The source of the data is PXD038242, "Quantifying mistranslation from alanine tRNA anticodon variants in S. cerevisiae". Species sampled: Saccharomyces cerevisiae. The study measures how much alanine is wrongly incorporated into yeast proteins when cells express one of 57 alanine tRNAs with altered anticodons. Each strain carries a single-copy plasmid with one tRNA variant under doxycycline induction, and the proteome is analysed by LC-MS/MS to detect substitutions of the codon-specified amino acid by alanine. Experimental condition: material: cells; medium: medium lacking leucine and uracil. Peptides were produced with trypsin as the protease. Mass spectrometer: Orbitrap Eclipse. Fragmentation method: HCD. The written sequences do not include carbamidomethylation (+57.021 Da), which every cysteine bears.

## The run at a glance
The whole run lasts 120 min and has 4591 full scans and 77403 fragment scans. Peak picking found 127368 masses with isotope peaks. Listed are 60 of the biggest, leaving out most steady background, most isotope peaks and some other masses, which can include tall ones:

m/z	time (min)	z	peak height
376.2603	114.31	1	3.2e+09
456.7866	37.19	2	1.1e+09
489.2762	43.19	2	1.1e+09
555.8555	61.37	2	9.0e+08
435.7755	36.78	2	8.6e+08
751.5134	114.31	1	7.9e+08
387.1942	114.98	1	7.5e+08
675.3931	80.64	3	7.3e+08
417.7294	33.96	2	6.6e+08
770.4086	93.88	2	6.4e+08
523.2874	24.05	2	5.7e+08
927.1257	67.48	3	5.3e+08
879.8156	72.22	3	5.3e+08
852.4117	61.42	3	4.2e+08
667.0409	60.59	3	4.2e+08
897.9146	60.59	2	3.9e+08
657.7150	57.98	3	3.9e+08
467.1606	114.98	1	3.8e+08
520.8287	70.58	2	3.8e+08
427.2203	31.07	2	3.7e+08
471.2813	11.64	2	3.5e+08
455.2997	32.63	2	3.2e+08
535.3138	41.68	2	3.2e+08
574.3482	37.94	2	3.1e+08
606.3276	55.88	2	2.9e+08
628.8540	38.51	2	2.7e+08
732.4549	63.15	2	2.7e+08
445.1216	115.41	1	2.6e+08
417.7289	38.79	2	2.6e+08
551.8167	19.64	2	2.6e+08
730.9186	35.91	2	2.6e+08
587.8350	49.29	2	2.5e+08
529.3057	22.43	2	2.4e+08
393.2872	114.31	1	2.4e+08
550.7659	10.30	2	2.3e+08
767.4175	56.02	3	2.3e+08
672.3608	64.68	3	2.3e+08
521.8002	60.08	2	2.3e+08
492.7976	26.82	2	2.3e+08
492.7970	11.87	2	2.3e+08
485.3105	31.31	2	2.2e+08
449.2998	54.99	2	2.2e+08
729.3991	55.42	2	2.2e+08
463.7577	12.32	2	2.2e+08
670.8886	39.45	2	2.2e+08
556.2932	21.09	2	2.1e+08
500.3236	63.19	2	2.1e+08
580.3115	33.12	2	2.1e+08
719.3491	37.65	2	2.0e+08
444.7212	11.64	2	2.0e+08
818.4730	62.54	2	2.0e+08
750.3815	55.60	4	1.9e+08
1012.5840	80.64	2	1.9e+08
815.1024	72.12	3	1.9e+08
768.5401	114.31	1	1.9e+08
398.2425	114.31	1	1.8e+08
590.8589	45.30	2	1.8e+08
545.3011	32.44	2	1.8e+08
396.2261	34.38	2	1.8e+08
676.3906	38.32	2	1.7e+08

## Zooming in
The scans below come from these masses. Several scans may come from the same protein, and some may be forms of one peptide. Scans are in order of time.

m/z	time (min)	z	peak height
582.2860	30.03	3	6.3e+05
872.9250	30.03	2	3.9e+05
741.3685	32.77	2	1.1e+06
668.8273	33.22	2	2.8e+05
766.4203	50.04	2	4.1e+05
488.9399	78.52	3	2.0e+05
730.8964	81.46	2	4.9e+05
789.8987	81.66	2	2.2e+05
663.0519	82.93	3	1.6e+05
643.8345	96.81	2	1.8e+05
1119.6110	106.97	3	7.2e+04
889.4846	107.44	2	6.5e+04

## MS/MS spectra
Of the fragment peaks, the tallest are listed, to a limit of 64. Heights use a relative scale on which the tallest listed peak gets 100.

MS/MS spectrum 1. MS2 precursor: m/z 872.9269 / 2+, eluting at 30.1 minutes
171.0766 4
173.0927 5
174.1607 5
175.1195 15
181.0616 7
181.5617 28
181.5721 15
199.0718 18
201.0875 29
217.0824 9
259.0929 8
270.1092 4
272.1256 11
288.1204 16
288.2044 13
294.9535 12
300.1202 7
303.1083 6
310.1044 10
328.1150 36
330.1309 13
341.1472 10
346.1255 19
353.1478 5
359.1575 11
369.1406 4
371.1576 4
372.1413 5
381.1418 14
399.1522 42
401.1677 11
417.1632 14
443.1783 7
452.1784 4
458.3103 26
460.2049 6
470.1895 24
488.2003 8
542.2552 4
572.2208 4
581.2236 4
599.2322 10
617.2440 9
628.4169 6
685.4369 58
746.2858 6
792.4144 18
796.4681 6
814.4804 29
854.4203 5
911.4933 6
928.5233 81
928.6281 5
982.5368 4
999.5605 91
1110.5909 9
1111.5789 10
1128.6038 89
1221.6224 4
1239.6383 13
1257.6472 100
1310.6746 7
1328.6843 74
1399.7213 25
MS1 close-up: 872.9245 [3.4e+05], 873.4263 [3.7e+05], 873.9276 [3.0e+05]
What it could be:
- ESEAAEEANEGK[Acetyl]K[Acetyl]LR - 0.90
From: Ubiquitin fusion degradation protein 4 (UFD4, P33202)
Matched peaks: 175.1195 y1, 288.2044 y2, 458.3103 y3, 628.4169 y4, 685.4369 y5, 814.4804 y6, 928.5233 y7, 999.5605 y8, 1128.6038 y9, 1257.6472 y10, 1328.6843 y11, 1399.7213 y12, 217.0824 b2, 346.1255 b3, 417.1632 b4, 488.2003 b5, 617.2440 b6, 746.2858 b7, 796.4681 y6-H2O, 911.4933 y7-NH3, 982.5368 y8-NH3, 1110.5909 y9-H2O, 1111.5789 y9-NH3, 1239.6383 y10-H2O, 1310.6746 y11-H2O, 199.0718 b2-H2O, 328.1150 b3-H2O, 399.1522 b4-H2O, 470.1895 b5-H2O, 599.2322 b6-H2O, 460.2049 a5, 173.0927 EA-CO internal, 201.0875 EA internal, 259.0929 EE internal, 270.1092 SEA-H2O internal, 272.1256 EAA internal, 288.1204 SEA internal, 330.1309 AEE internal, 359.1575 SEAA internal, 401.1677 EAAE internal

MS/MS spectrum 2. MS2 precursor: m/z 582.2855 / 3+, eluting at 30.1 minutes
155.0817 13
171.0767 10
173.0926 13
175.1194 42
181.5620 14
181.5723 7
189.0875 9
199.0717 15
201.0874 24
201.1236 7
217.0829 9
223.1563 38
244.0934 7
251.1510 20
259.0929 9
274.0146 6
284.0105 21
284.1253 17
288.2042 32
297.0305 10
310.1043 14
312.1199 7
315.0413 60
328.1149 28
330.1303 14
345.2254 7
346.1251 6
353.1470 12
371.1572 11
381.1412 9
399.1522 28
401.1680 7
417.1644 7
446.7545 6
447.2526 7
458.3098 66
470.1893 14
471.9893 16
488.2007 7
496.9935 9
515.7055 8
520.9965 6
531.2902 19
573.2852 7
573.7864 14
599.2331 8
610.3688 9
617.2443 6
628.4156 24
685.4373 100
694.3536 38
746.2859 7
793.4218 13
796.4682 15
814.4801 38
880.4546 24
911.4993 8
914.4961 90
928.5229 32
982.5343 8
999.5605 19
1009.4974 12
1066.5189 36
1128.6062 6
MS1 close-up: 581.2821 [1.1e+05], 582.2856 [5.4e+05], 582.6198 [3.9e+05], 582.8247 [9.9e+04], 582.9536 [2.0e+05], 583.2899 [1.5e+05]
The same neutral mass as scan 1, at another charge and at about the same time. Recurring here: scan 1's y2, y3, y4, y5, y6, y7, y8 and y9.
What it could be:
- ESEAAEEANEGK[Acetyl]K[Acetyl]LR - 0.90
From: Ubiquitin fusion degradation protein 4 (UFD4, P33202)
Matched peaks: 175.1194 y1, 288.2042 y2, 458.3098 y3, 628.4156 y4, 685.4373 y5, 814.4801 y6, 928.5229 y7, 999.5605 y8, 1128.6062 y9, 217.0829 b2, 346.1251 b3, 417.1644 b4, 488.2007 b5, 617.2443 b6, 746.2859 b7, 796.4682 y6-H2O, 911.4993 y7-NH3, 982.5343 y8-NH3, 199.0717 b2-H2O, 328.1149 b3-H2O, 399.1522 b4-H2O, 470.1893 b5-H2O, 599.2331 b6-H2O, 189.0875 a2, 173.0926 EA-CO internal, 201.0874 EA internal, 244.0934 NE internal, 259.0929 EE internal, 312.1199 AEE-H2O internal, 330.1303 AEE internal, 401.1680 EAAE internal

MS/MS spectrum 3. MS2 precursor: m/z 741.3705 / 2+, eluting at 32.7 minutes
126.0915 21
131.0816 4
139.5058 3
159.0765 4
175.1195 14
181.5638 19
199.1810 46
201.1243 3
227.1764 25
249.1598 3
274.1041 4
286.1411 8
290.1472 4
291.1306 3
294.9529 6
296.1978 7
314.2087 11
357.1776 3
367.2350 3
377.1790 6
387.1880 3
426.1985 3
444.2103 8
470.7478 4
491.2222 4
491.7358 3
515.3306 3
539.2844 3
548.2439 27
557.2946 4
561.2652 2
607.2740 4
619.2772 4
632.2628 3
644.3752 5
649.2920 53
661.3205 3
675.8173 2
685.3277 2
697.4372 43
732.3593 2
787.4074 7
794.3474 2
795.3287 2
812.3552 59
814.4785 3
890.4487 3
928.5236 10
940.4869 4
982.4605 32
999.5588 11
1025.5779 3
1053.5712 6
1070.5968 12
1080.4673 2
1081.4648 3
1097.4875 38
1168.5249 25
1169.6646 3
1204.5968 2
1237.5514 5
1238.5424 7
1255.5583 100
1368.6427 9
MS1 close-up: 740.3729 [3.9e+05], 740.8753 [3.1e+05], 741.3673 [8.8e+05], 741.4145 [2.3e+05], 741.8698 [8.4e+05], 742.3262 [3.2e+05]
What it could be:
- ILSADK[Acetyl]YTGNSDR - 0.99
From: Ubiquitin fusion degradation protein 4 (UFD4, P33202)
Matched peaks: 175.1195 y1, 290.1472 y2, 377.1790 y3, 491.2222 y4, 548.2439 y5, 649.2920 y6, 812.3552 y7, 982.4605 y8, 491.7358 y8^2+, 1097.4875 y9, 1168.5249 y10, 1255.5583 y11, 1368.6427 y12, 227.1764 b2, 314.2087 b3, 632.2628 y6-NH3, 794.3474 y7-H2O, 795.3287 y7-NH3, 1080.4673 y9-NH3, 1237.5514 y11-H2O, 1238.5424 y11-NH3, 619.2772 y11-H2O^2+, 675.8173 y12-H2O^2+, 296.1978 b3-H2O, 367.2350 b4-H2O, 199.1810 a2, 732.3593 prec-H2O^2+, 131.0816 SA-CO internal, 159.0765 SA internal, 201.1243 LS internal, 274.1041 SAD internal, 286.1411 DK[Acetyl] internal, 357.1776 ADK[Acetyl] internal, 387.1880 LSAD internal, 444.2103 SADK[Acetyl] internal, 126.0915 immonium K(ac)-NH3, 1081.4648 y9-NH3 iso1

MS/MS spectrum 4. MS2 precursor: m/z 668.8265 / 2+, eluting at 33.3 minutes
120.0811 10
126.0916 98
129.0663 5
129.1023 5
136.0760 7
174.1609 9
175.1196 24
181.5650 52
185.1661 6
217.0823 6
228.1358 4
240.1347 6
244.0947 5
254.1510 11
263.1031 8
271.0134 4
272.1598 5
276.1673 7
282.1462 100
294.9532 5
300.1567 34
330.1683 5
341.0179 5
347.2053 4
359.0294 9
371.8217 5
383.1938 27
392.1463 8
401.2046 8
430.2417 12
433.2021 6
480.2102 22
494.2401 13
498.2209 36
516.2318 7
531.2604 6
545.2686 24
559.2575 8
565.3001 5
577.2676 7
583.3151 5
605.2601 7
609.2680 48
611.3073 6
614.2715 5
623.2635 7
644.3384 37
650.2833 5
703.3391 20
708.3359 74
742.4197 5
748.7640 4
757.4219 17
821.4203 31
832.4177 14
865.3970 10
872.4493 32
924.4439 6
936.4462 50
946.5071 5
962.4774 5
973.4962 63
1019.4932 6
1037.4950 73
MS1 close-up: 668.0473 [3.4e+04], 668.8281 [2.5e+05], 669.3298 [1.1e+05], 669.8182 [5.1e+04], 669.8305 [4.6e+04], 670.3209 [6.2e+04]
What it could be:
- EK[Acetyl]TDIVDM[Oxidation]ATR - 0.98
From: Ubiquitin fusion degradation protein 4 (UFD4, P33202)
Matched peaks: 175.1196 y1, 276.1673 y2, 347.2053 y3, 494.2401 y4, 609.2680 y5, 708.3359 y6, 821.4203 y7, 936.4462 y8, 1037.4950 y9, 300.1567 b2, 401.2046 b3, 516.2318 b4, 430.2417 y4-CH4SO, 545.2686 y5-CH4SO, 644.3384 y6-CH4SO, 757.4219 y7-CH4SO, 872.4493 y8-CH4SO, 973.4962 y9-CH4SO, 1019.4932 y9-H2O, 282.1462 b2-H2O, 383.1938 b3-H2O, 498.2209 b4-H2O, 611.3073 b5-H2O, 272.1598 a2, 217.0823 TD internal, 330.1683 TDI internal, 126.0916 immonium K(ac)-NH3

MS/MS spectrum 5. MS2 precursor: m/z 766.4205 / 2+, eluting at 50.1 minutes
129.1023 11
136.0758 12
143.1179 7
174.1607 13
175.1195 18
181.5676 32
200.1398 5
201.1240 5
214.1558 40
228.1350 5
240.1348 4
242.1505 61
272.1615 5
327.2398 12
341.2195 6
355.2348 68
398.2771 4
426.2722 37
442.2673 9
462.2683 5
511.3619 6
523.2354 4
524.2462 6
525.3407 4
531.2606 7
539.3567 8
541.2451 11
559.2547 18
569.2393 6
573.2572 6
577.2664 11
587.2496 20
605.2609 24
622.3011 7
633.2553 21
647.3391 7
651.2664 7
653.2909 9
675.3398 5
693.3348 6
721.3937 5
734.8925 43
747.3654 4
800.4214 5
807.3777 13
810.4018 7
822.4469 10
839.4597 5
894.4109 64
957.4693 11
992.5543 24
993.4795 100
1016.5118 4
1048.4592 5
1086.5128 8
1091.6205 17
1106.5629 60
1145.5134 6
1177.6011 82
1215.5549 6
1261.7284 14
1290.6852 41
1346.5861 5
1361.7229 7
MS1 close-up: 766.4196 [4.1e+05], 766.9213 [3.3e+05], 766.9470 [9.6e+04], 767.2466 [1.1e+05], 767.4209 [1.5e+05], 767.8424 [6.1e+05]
What it could be:
- K[Acetyl]AIAIVSNACSSIR - 0.99
From: Ubiquitin fusion degradation protein 4 (UFD4, P33202)
Matched peaks: 175.1195 y1, 462.2683 y4, 622.3011 y5, 693.3348 y6, 807.3777 y7, 894.4109 y8, 993.4795 y9, 1106.5629 y10, 1177.6011 y11, 1290.6852 y12, 1361.7229 y13, 242.1505 b2, 355.2348 b3, 426.2722 b4, 539.3567 b5, 143.1179 a1, 214.1558 a2, 327.2398 a3, 398.2771 a4, 511.3619 a5, 201.1240 SI internal
Probably co-isolated: STEEEFYELETR/2 at m/z 766.84, with 647.3391 y5, 810.4018 y6, 957.4693 y7, 1086.5128 y8, 1215.5549 y9

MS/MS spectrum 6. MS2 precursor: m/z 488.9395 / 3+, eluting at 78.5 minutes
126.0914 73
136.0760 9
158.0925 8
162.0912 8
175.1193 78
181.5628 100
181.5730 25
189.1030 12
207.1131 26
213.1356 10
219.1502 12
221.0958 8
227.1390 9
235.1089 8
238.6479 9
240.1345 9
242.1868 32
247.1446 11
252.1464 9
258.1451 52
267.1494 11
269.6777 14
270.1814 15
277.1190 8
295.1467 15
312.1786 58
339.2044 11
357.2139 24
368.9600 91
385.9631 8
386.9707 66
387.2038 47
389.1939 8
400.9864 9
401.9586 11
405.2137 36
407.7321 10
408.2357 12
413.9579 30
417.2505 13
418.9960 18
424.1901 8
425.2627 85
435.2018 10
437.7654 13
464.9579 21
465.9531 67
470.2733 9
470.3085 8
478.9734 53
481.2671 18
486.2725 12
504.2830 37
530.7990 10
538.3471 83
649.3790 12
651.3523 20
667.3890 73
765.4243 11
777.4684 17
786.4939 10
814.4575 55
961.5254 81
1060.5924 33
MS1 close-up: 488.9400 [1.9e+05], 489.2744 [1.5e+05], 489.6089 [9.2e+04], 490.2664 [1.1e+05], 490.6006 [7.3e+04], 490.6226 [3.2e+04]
What it could be:
- [Acetyl]-FSKVFFELLHR - 0.80
- FSK[Acetyl]VFFELLHR - 0.15
From: Ubiquitin fusion degradation protein 4 (UFD4, P33202)
Matched peaks (top candidate): 175.1193 y1, 312.1786 y2, 425.2627 y3, 213.1356 y3^2+, 538.3471 y4, 269.6777 y4^2+, 667.3890 y5, 814.4575 y6, 407.7321 y6^2+, 961.5254 y7, 481.2671 y7^2+, 1060.5924 y8, 530.7990 y8^2+, 277.1190 b2, 405.2137 b3, 504.2830 b4, 651.3523 b5, 158.0925 y1-NH3, 408.2357 y3-NH3, 649.3790 y5-H2O, 387.2038 b3-H2O, 486.2725 b4-H2O, 162.0912 a1, 219.1502 VF-CO internal, 247.1446 VF internal, 267.1494 FF-CO internal, 295.1467 FF internal, 424.1901 FFE internal

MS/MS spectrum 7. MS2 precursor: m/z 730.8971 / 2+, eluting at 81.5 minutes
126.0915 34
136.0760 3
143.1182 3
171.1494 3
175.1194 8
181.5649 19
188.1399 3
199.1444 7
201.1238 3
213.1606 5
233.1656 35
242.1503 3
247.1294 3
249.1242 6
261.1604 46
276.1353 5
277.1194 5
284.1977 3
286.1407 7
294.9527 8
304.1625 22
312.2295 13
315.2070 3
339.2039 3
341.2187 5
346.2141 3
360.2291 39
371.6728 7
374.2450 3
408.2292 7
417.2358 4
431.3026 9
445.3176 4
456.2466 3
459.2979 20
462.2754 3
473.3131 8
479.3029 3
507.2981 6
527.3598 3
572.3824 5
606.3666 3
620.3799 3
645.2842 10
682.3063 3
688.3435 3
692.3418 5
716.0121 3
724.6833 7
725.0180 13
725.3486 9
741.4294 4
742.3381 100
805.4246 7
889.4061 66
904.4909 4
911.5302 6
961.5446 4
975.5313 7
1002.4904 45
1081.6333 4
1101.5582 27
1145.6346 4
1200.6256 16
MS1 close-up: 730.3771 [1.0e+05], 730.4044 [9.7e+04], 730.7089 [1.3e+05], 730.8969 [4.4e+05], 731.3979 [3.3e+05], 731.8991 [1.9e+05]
What it could be:
- FIVVLFPPEDER - 0.99
From: Ubiquitin fusion degradation protein 4 (UFD4, P33202)
Matched peaks: 175.1194 y1, 304.1625 y2, 645.2842 y5, 742.3381 y6, 371.6728 y6^2+, 889.4061 y7, 1002.4904 y8, 1101.5582 y9, 1200.6256 y10, 261.1604 b2, 360.2291 b3, 459.2979 b4, 572.3824 b5, 233.1656 a2, 431.3026 a4, 171.1494 VV-CO internal, 199.1444 VV internal, 213.1606 IV internal, 312.2295 IVV internal

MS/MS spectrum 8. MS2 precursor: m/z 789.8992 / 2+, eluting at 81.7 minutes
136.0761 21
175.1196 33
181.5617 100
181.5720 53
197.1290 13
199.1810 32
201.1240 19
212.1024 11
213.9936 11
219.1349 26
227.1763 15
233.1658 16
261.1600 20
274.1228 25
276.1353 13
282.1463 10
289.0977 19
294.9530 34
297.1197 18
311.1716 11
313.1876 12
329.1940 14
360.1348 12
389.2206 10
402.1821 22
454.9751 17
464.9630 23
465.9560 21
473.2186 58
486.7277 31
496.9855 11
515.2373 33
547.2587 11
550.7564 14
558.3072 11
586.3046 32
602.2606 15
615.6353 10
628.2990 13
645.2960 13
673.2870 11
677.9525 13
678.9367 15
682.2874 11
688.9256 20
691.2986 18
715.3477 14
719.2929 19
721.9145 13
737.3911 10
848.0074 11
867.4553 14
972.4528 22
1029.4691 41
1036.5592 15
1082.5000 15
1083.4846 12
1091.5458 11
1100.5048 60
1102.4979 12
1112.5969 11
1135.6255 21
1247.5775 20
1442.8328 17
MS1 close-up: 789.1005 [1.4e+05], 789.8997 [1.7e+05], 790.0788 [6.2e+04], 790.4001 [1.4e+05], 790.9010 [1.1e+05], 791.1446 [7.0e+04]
What it could be:
- LCQAIEEGAGAFLLS - 0.99
From: Ubiquitin fusion degradation protein 4 (UFD4, P33202)
Matched peaks: 219.1349 y2, 274.1228 b2, 402.1821 b3, 473.2186 b4, 586.3046 b5, 715.3477 b6, 972.4528 b9, 1029.4691 b10, 1100.5048 b11, 1247.5775 b12, 201.1240 y2-H2O, 1082.5000 b11-H2O, 1083.4846 b11-NH3, 558.3072 a5, 276.1353 GAF internal, 313.1876 QAI internal, 360.1348 CQA internal, 389.2206 GAFL internal

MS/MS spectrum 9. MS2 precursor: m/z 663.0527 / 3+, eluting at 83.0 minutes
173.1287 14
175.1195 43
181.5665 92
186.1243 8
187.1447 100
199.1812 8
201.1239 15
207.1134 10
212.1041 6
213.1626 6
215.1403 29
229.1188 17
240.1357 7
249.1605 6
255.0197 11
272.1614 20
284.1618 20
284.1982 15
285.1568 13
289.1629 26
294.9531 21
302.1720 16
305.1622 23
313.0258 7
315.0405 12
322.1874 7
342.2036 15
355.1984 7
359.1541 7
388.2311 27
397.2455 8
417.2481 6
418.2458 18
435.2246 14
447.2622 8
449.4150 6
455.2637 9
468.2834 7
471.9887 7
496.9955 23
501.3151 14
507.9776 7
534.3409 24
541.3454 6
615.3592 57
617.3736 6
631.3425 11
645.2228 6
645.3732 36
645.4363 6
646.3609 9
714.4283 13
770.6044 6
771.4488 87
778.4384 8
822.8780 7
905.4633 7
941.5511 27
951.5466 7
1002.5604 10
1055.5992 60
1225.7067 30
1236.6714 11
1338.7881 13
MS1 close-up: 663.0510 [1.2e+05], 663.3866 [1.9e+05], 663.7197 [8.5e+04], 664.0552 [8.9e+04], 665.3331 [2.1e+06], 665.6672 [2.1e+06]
What it could be:
- TLSLAYIK[Acetyl]NK[Acetyl]GVNLVNR - 0.90
From: Ubiquitin fusion degradation protein 4 (UFD4, P33202)
Matched peaks: 175.1195 y1, 289.1629 y2, 388.2311 y3, 501.3151 y4, 615.3592 y5, 714.4283 y6, 771.4488 y7, 941.5511 y8, 1055.5992 y9, 1225.7067 y10, 1338.7881 y11, 215.1403 b2, 302.1720 b3, 778.4384 y13-NH3^2+, 284.1618 b3-H2O, 397.2455 b4-H2O, 468.2834 b5-H2O, 631.3425 b6-H2O, 187.1447 a2, 173.1287 LS-CO internal, 201.1239 LS internal, 213.1626 LV internal, 272.1614 SLA internal, 284.1982 IK[Acetyl] internal, 285.1568 K[Acetyl]N internal, 435.2246 SLAY internal, 447.2622 YIK[Acetyl] internal, 455.2637 K[Acetyl]NK[Acetyl] internal

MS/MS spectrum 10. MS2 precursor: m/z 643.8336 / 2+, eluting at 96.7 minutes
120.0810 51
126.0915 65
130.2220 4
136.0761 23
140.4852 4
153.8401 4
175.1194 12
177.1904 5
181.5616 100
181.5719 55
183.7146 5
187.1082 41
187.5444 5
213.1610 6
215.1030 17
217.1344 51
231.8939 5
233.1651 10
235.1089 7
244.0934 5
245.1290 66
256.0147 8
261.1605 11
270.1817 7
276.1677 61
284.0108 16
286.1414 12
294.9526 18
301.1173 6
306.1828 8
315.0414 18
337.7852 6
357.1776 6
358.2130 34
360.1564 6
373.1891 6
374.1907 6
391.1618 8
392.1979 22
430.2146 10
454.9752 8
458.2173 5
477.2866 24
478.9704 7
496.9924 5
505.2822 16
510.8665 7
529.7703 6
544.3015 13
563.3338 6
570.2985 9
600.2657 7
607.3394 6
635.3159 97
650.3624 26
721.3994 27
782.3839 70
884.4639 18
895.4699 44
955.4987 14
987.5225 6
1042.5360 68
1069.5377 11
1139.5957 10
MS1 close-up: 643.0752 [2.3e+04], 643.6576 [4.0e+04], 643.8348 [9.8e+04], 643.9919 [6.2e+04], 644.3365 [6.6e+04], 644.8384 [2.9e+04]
What it could be:
- FPFLFPFDTR - 0.99
From: Ubiquitin fusion degradation protein 4 (UFD4, P33202)
Matched peaks: 175.1194 y1, 276.1677 y2, 635.3159 y5, 782.3839 y6, 895.4699 y7, 1042.5360 y8, 1139.5957 y9, 570.2985 y9^2+, 245.1290 b2, 392.1979 b3, 505.2822 b4, 374.1907 b3-H2O, 217.1344 a2, 477.2866 a4, 233.1651 FL-CO internal, 261.1605 FL internal, 358.2130 PFL internal, 360.1564 PFD internal, 120.0810 immonium F

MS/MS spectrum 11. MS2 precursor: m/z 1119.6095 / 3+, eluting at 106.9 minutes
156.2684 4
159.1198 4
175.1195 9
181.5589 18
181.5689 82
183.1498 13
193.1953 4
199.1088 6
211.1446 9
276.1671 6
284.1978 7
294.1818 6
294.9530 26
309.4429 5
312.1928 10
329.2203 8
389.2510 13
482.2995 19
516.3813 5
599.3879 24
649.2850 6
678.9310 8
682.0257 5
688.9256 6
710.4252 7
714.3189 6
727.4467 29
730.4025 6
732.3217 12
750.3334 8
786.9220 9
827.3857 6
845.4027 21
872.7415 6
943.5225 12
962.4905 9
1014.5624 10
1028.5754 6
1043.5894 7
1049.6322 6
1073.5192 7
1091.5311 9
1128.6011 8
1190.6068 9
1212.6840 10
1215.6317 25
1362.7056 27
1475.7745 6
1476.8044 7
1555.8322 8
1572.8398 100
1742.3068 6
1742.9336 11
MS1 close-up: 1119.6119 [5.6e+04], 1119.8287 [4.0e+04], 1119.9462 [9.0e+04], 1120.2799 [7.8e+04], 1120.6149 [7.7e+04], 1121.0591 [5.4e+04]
What it could be:
- TDDFK[Acetyl]TIVEVLPTLK[Acetyl]PIFSNATDQPILTR - 0.90
From: Ubiquitin fusion degradation protein 4 (UFD4, P33202)
Matched peaks: 175.1195 y1, 276.1671 y2, 389.2510 y3, 599.3879 y5, 727.4467 y6, 943.5225 y8, 1014.5624 y9, 1128.6011 y10, 1215.6317 y11, 1362.7056 y12, 1475.7745 y13, 1572.8398 y14, 786.9220 y14^2+, 1742.9336 y15, 649.2850 b5, 750.3334 b6, 962.4905 b8, 1091.5311 b9, 1190.6068 b10, 710.4252 y6-NH3, 1555.8322 y14-NH3, 732.3217 b6-H2O, 845.4027 b7-H2O, 1073.5192 b9-H2O, 183.1498 LP-CO internal, 199.1088 PT internal, 211.1446 LP internal, 284.1978 LK[Acetyl] internal, 294.1818 LPT-H2O internal, 312.1928 LPT internal, 482.2995 PTLK[Acetyl] internal

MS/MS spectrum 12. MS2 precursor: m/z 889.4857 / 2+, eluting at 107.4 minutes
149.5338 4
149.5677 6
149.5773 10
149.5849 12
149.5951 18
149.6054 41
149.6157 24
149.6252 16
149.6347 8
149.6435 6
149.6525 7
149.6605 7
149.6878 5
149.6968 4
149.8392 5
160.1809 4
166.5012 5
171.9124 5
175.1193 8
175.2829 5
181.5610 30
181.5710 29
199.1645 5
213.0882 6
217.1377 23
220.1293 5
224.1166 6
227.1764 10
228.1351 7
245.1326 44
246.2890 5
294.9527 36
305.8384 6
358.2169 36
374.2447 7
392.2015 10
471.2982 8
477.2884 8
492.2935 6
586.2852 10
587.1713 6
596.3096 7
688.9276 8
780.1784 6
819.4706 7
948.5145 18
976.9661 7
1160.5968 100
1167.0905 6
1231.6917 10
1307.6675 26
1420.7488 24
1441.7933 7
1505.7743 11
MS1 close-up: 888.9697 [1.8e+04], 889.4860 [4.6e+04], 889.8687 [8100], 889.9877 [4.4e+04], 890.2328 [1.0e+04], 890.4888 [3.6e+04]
What it could be:
- MLILFPDELVDIFGR - 0.99
From: Ubiquitin fusion degradation protein 4 (UFD4, P33202)
Matched peaks: 175.1193 y1, 492.2935 y4, 819.4706 y7, 948.5145 y8, 1160.5968 y10, 1307.6675 y11, 1420.7488 y12, 245.1326 b2, 358.2169 b3, 471.2982 b4, 217.1377 a2, 213.0882 PD internal, 227.1764 LI internal, 374.2447 ILF internal

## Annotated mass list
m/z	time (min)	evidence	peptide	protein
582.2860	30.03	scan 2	ESEAAEEANEGK[Acetyl]K[Acetyl]LR	UFD4
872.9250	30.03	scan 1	ESEAAEEANEGK[Acetyl]K[Acetyl]LR	UFD4
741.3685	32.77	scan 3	ILSADK[Acetyl]YTGNSDR	UFD4
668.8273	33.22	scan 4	EK[Acetyl]TDIVDM[Oxidation]ATR	UFD4
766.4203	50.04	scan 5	K[Acetyl]AIAIVSNACSSIR	UFD4
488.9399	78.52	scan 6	[Acetyl]-FSKVFFELLHR (site uncertain)	UFD4
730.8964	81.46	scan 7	FIVVLFPPEDER	UFD4
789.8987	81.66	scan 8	LCQAIEEGAGAFLLS	UFD4
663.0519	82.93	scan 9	TLSLAYIK[Acetyl]NK[Acetyl]GVNLVNR	UFD4
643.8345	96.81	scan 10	FPFLFPFDTR	UFD4
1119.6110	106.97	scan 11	TDDFK[Acetyl]TIVEVLPTLK[Acetyl]PIFSNATDQPILTR	UFD4
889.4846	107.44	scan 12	MLILFPDELVDIFGR	UFD4

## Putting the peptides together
- Scans 1, 2, 3, 4, 5, 6, 7, 8, 9, 10, 11 and 12: 11 peptides of Ubiquitin fusion degradation protein 4 (UFD4, P33202). These scans cover residues 321-363, 430-440, 471-495, 682-698, 964-978, 1049-1058, 1225-1235, 1346-1360 and 1469-1483 of its 1483 residues.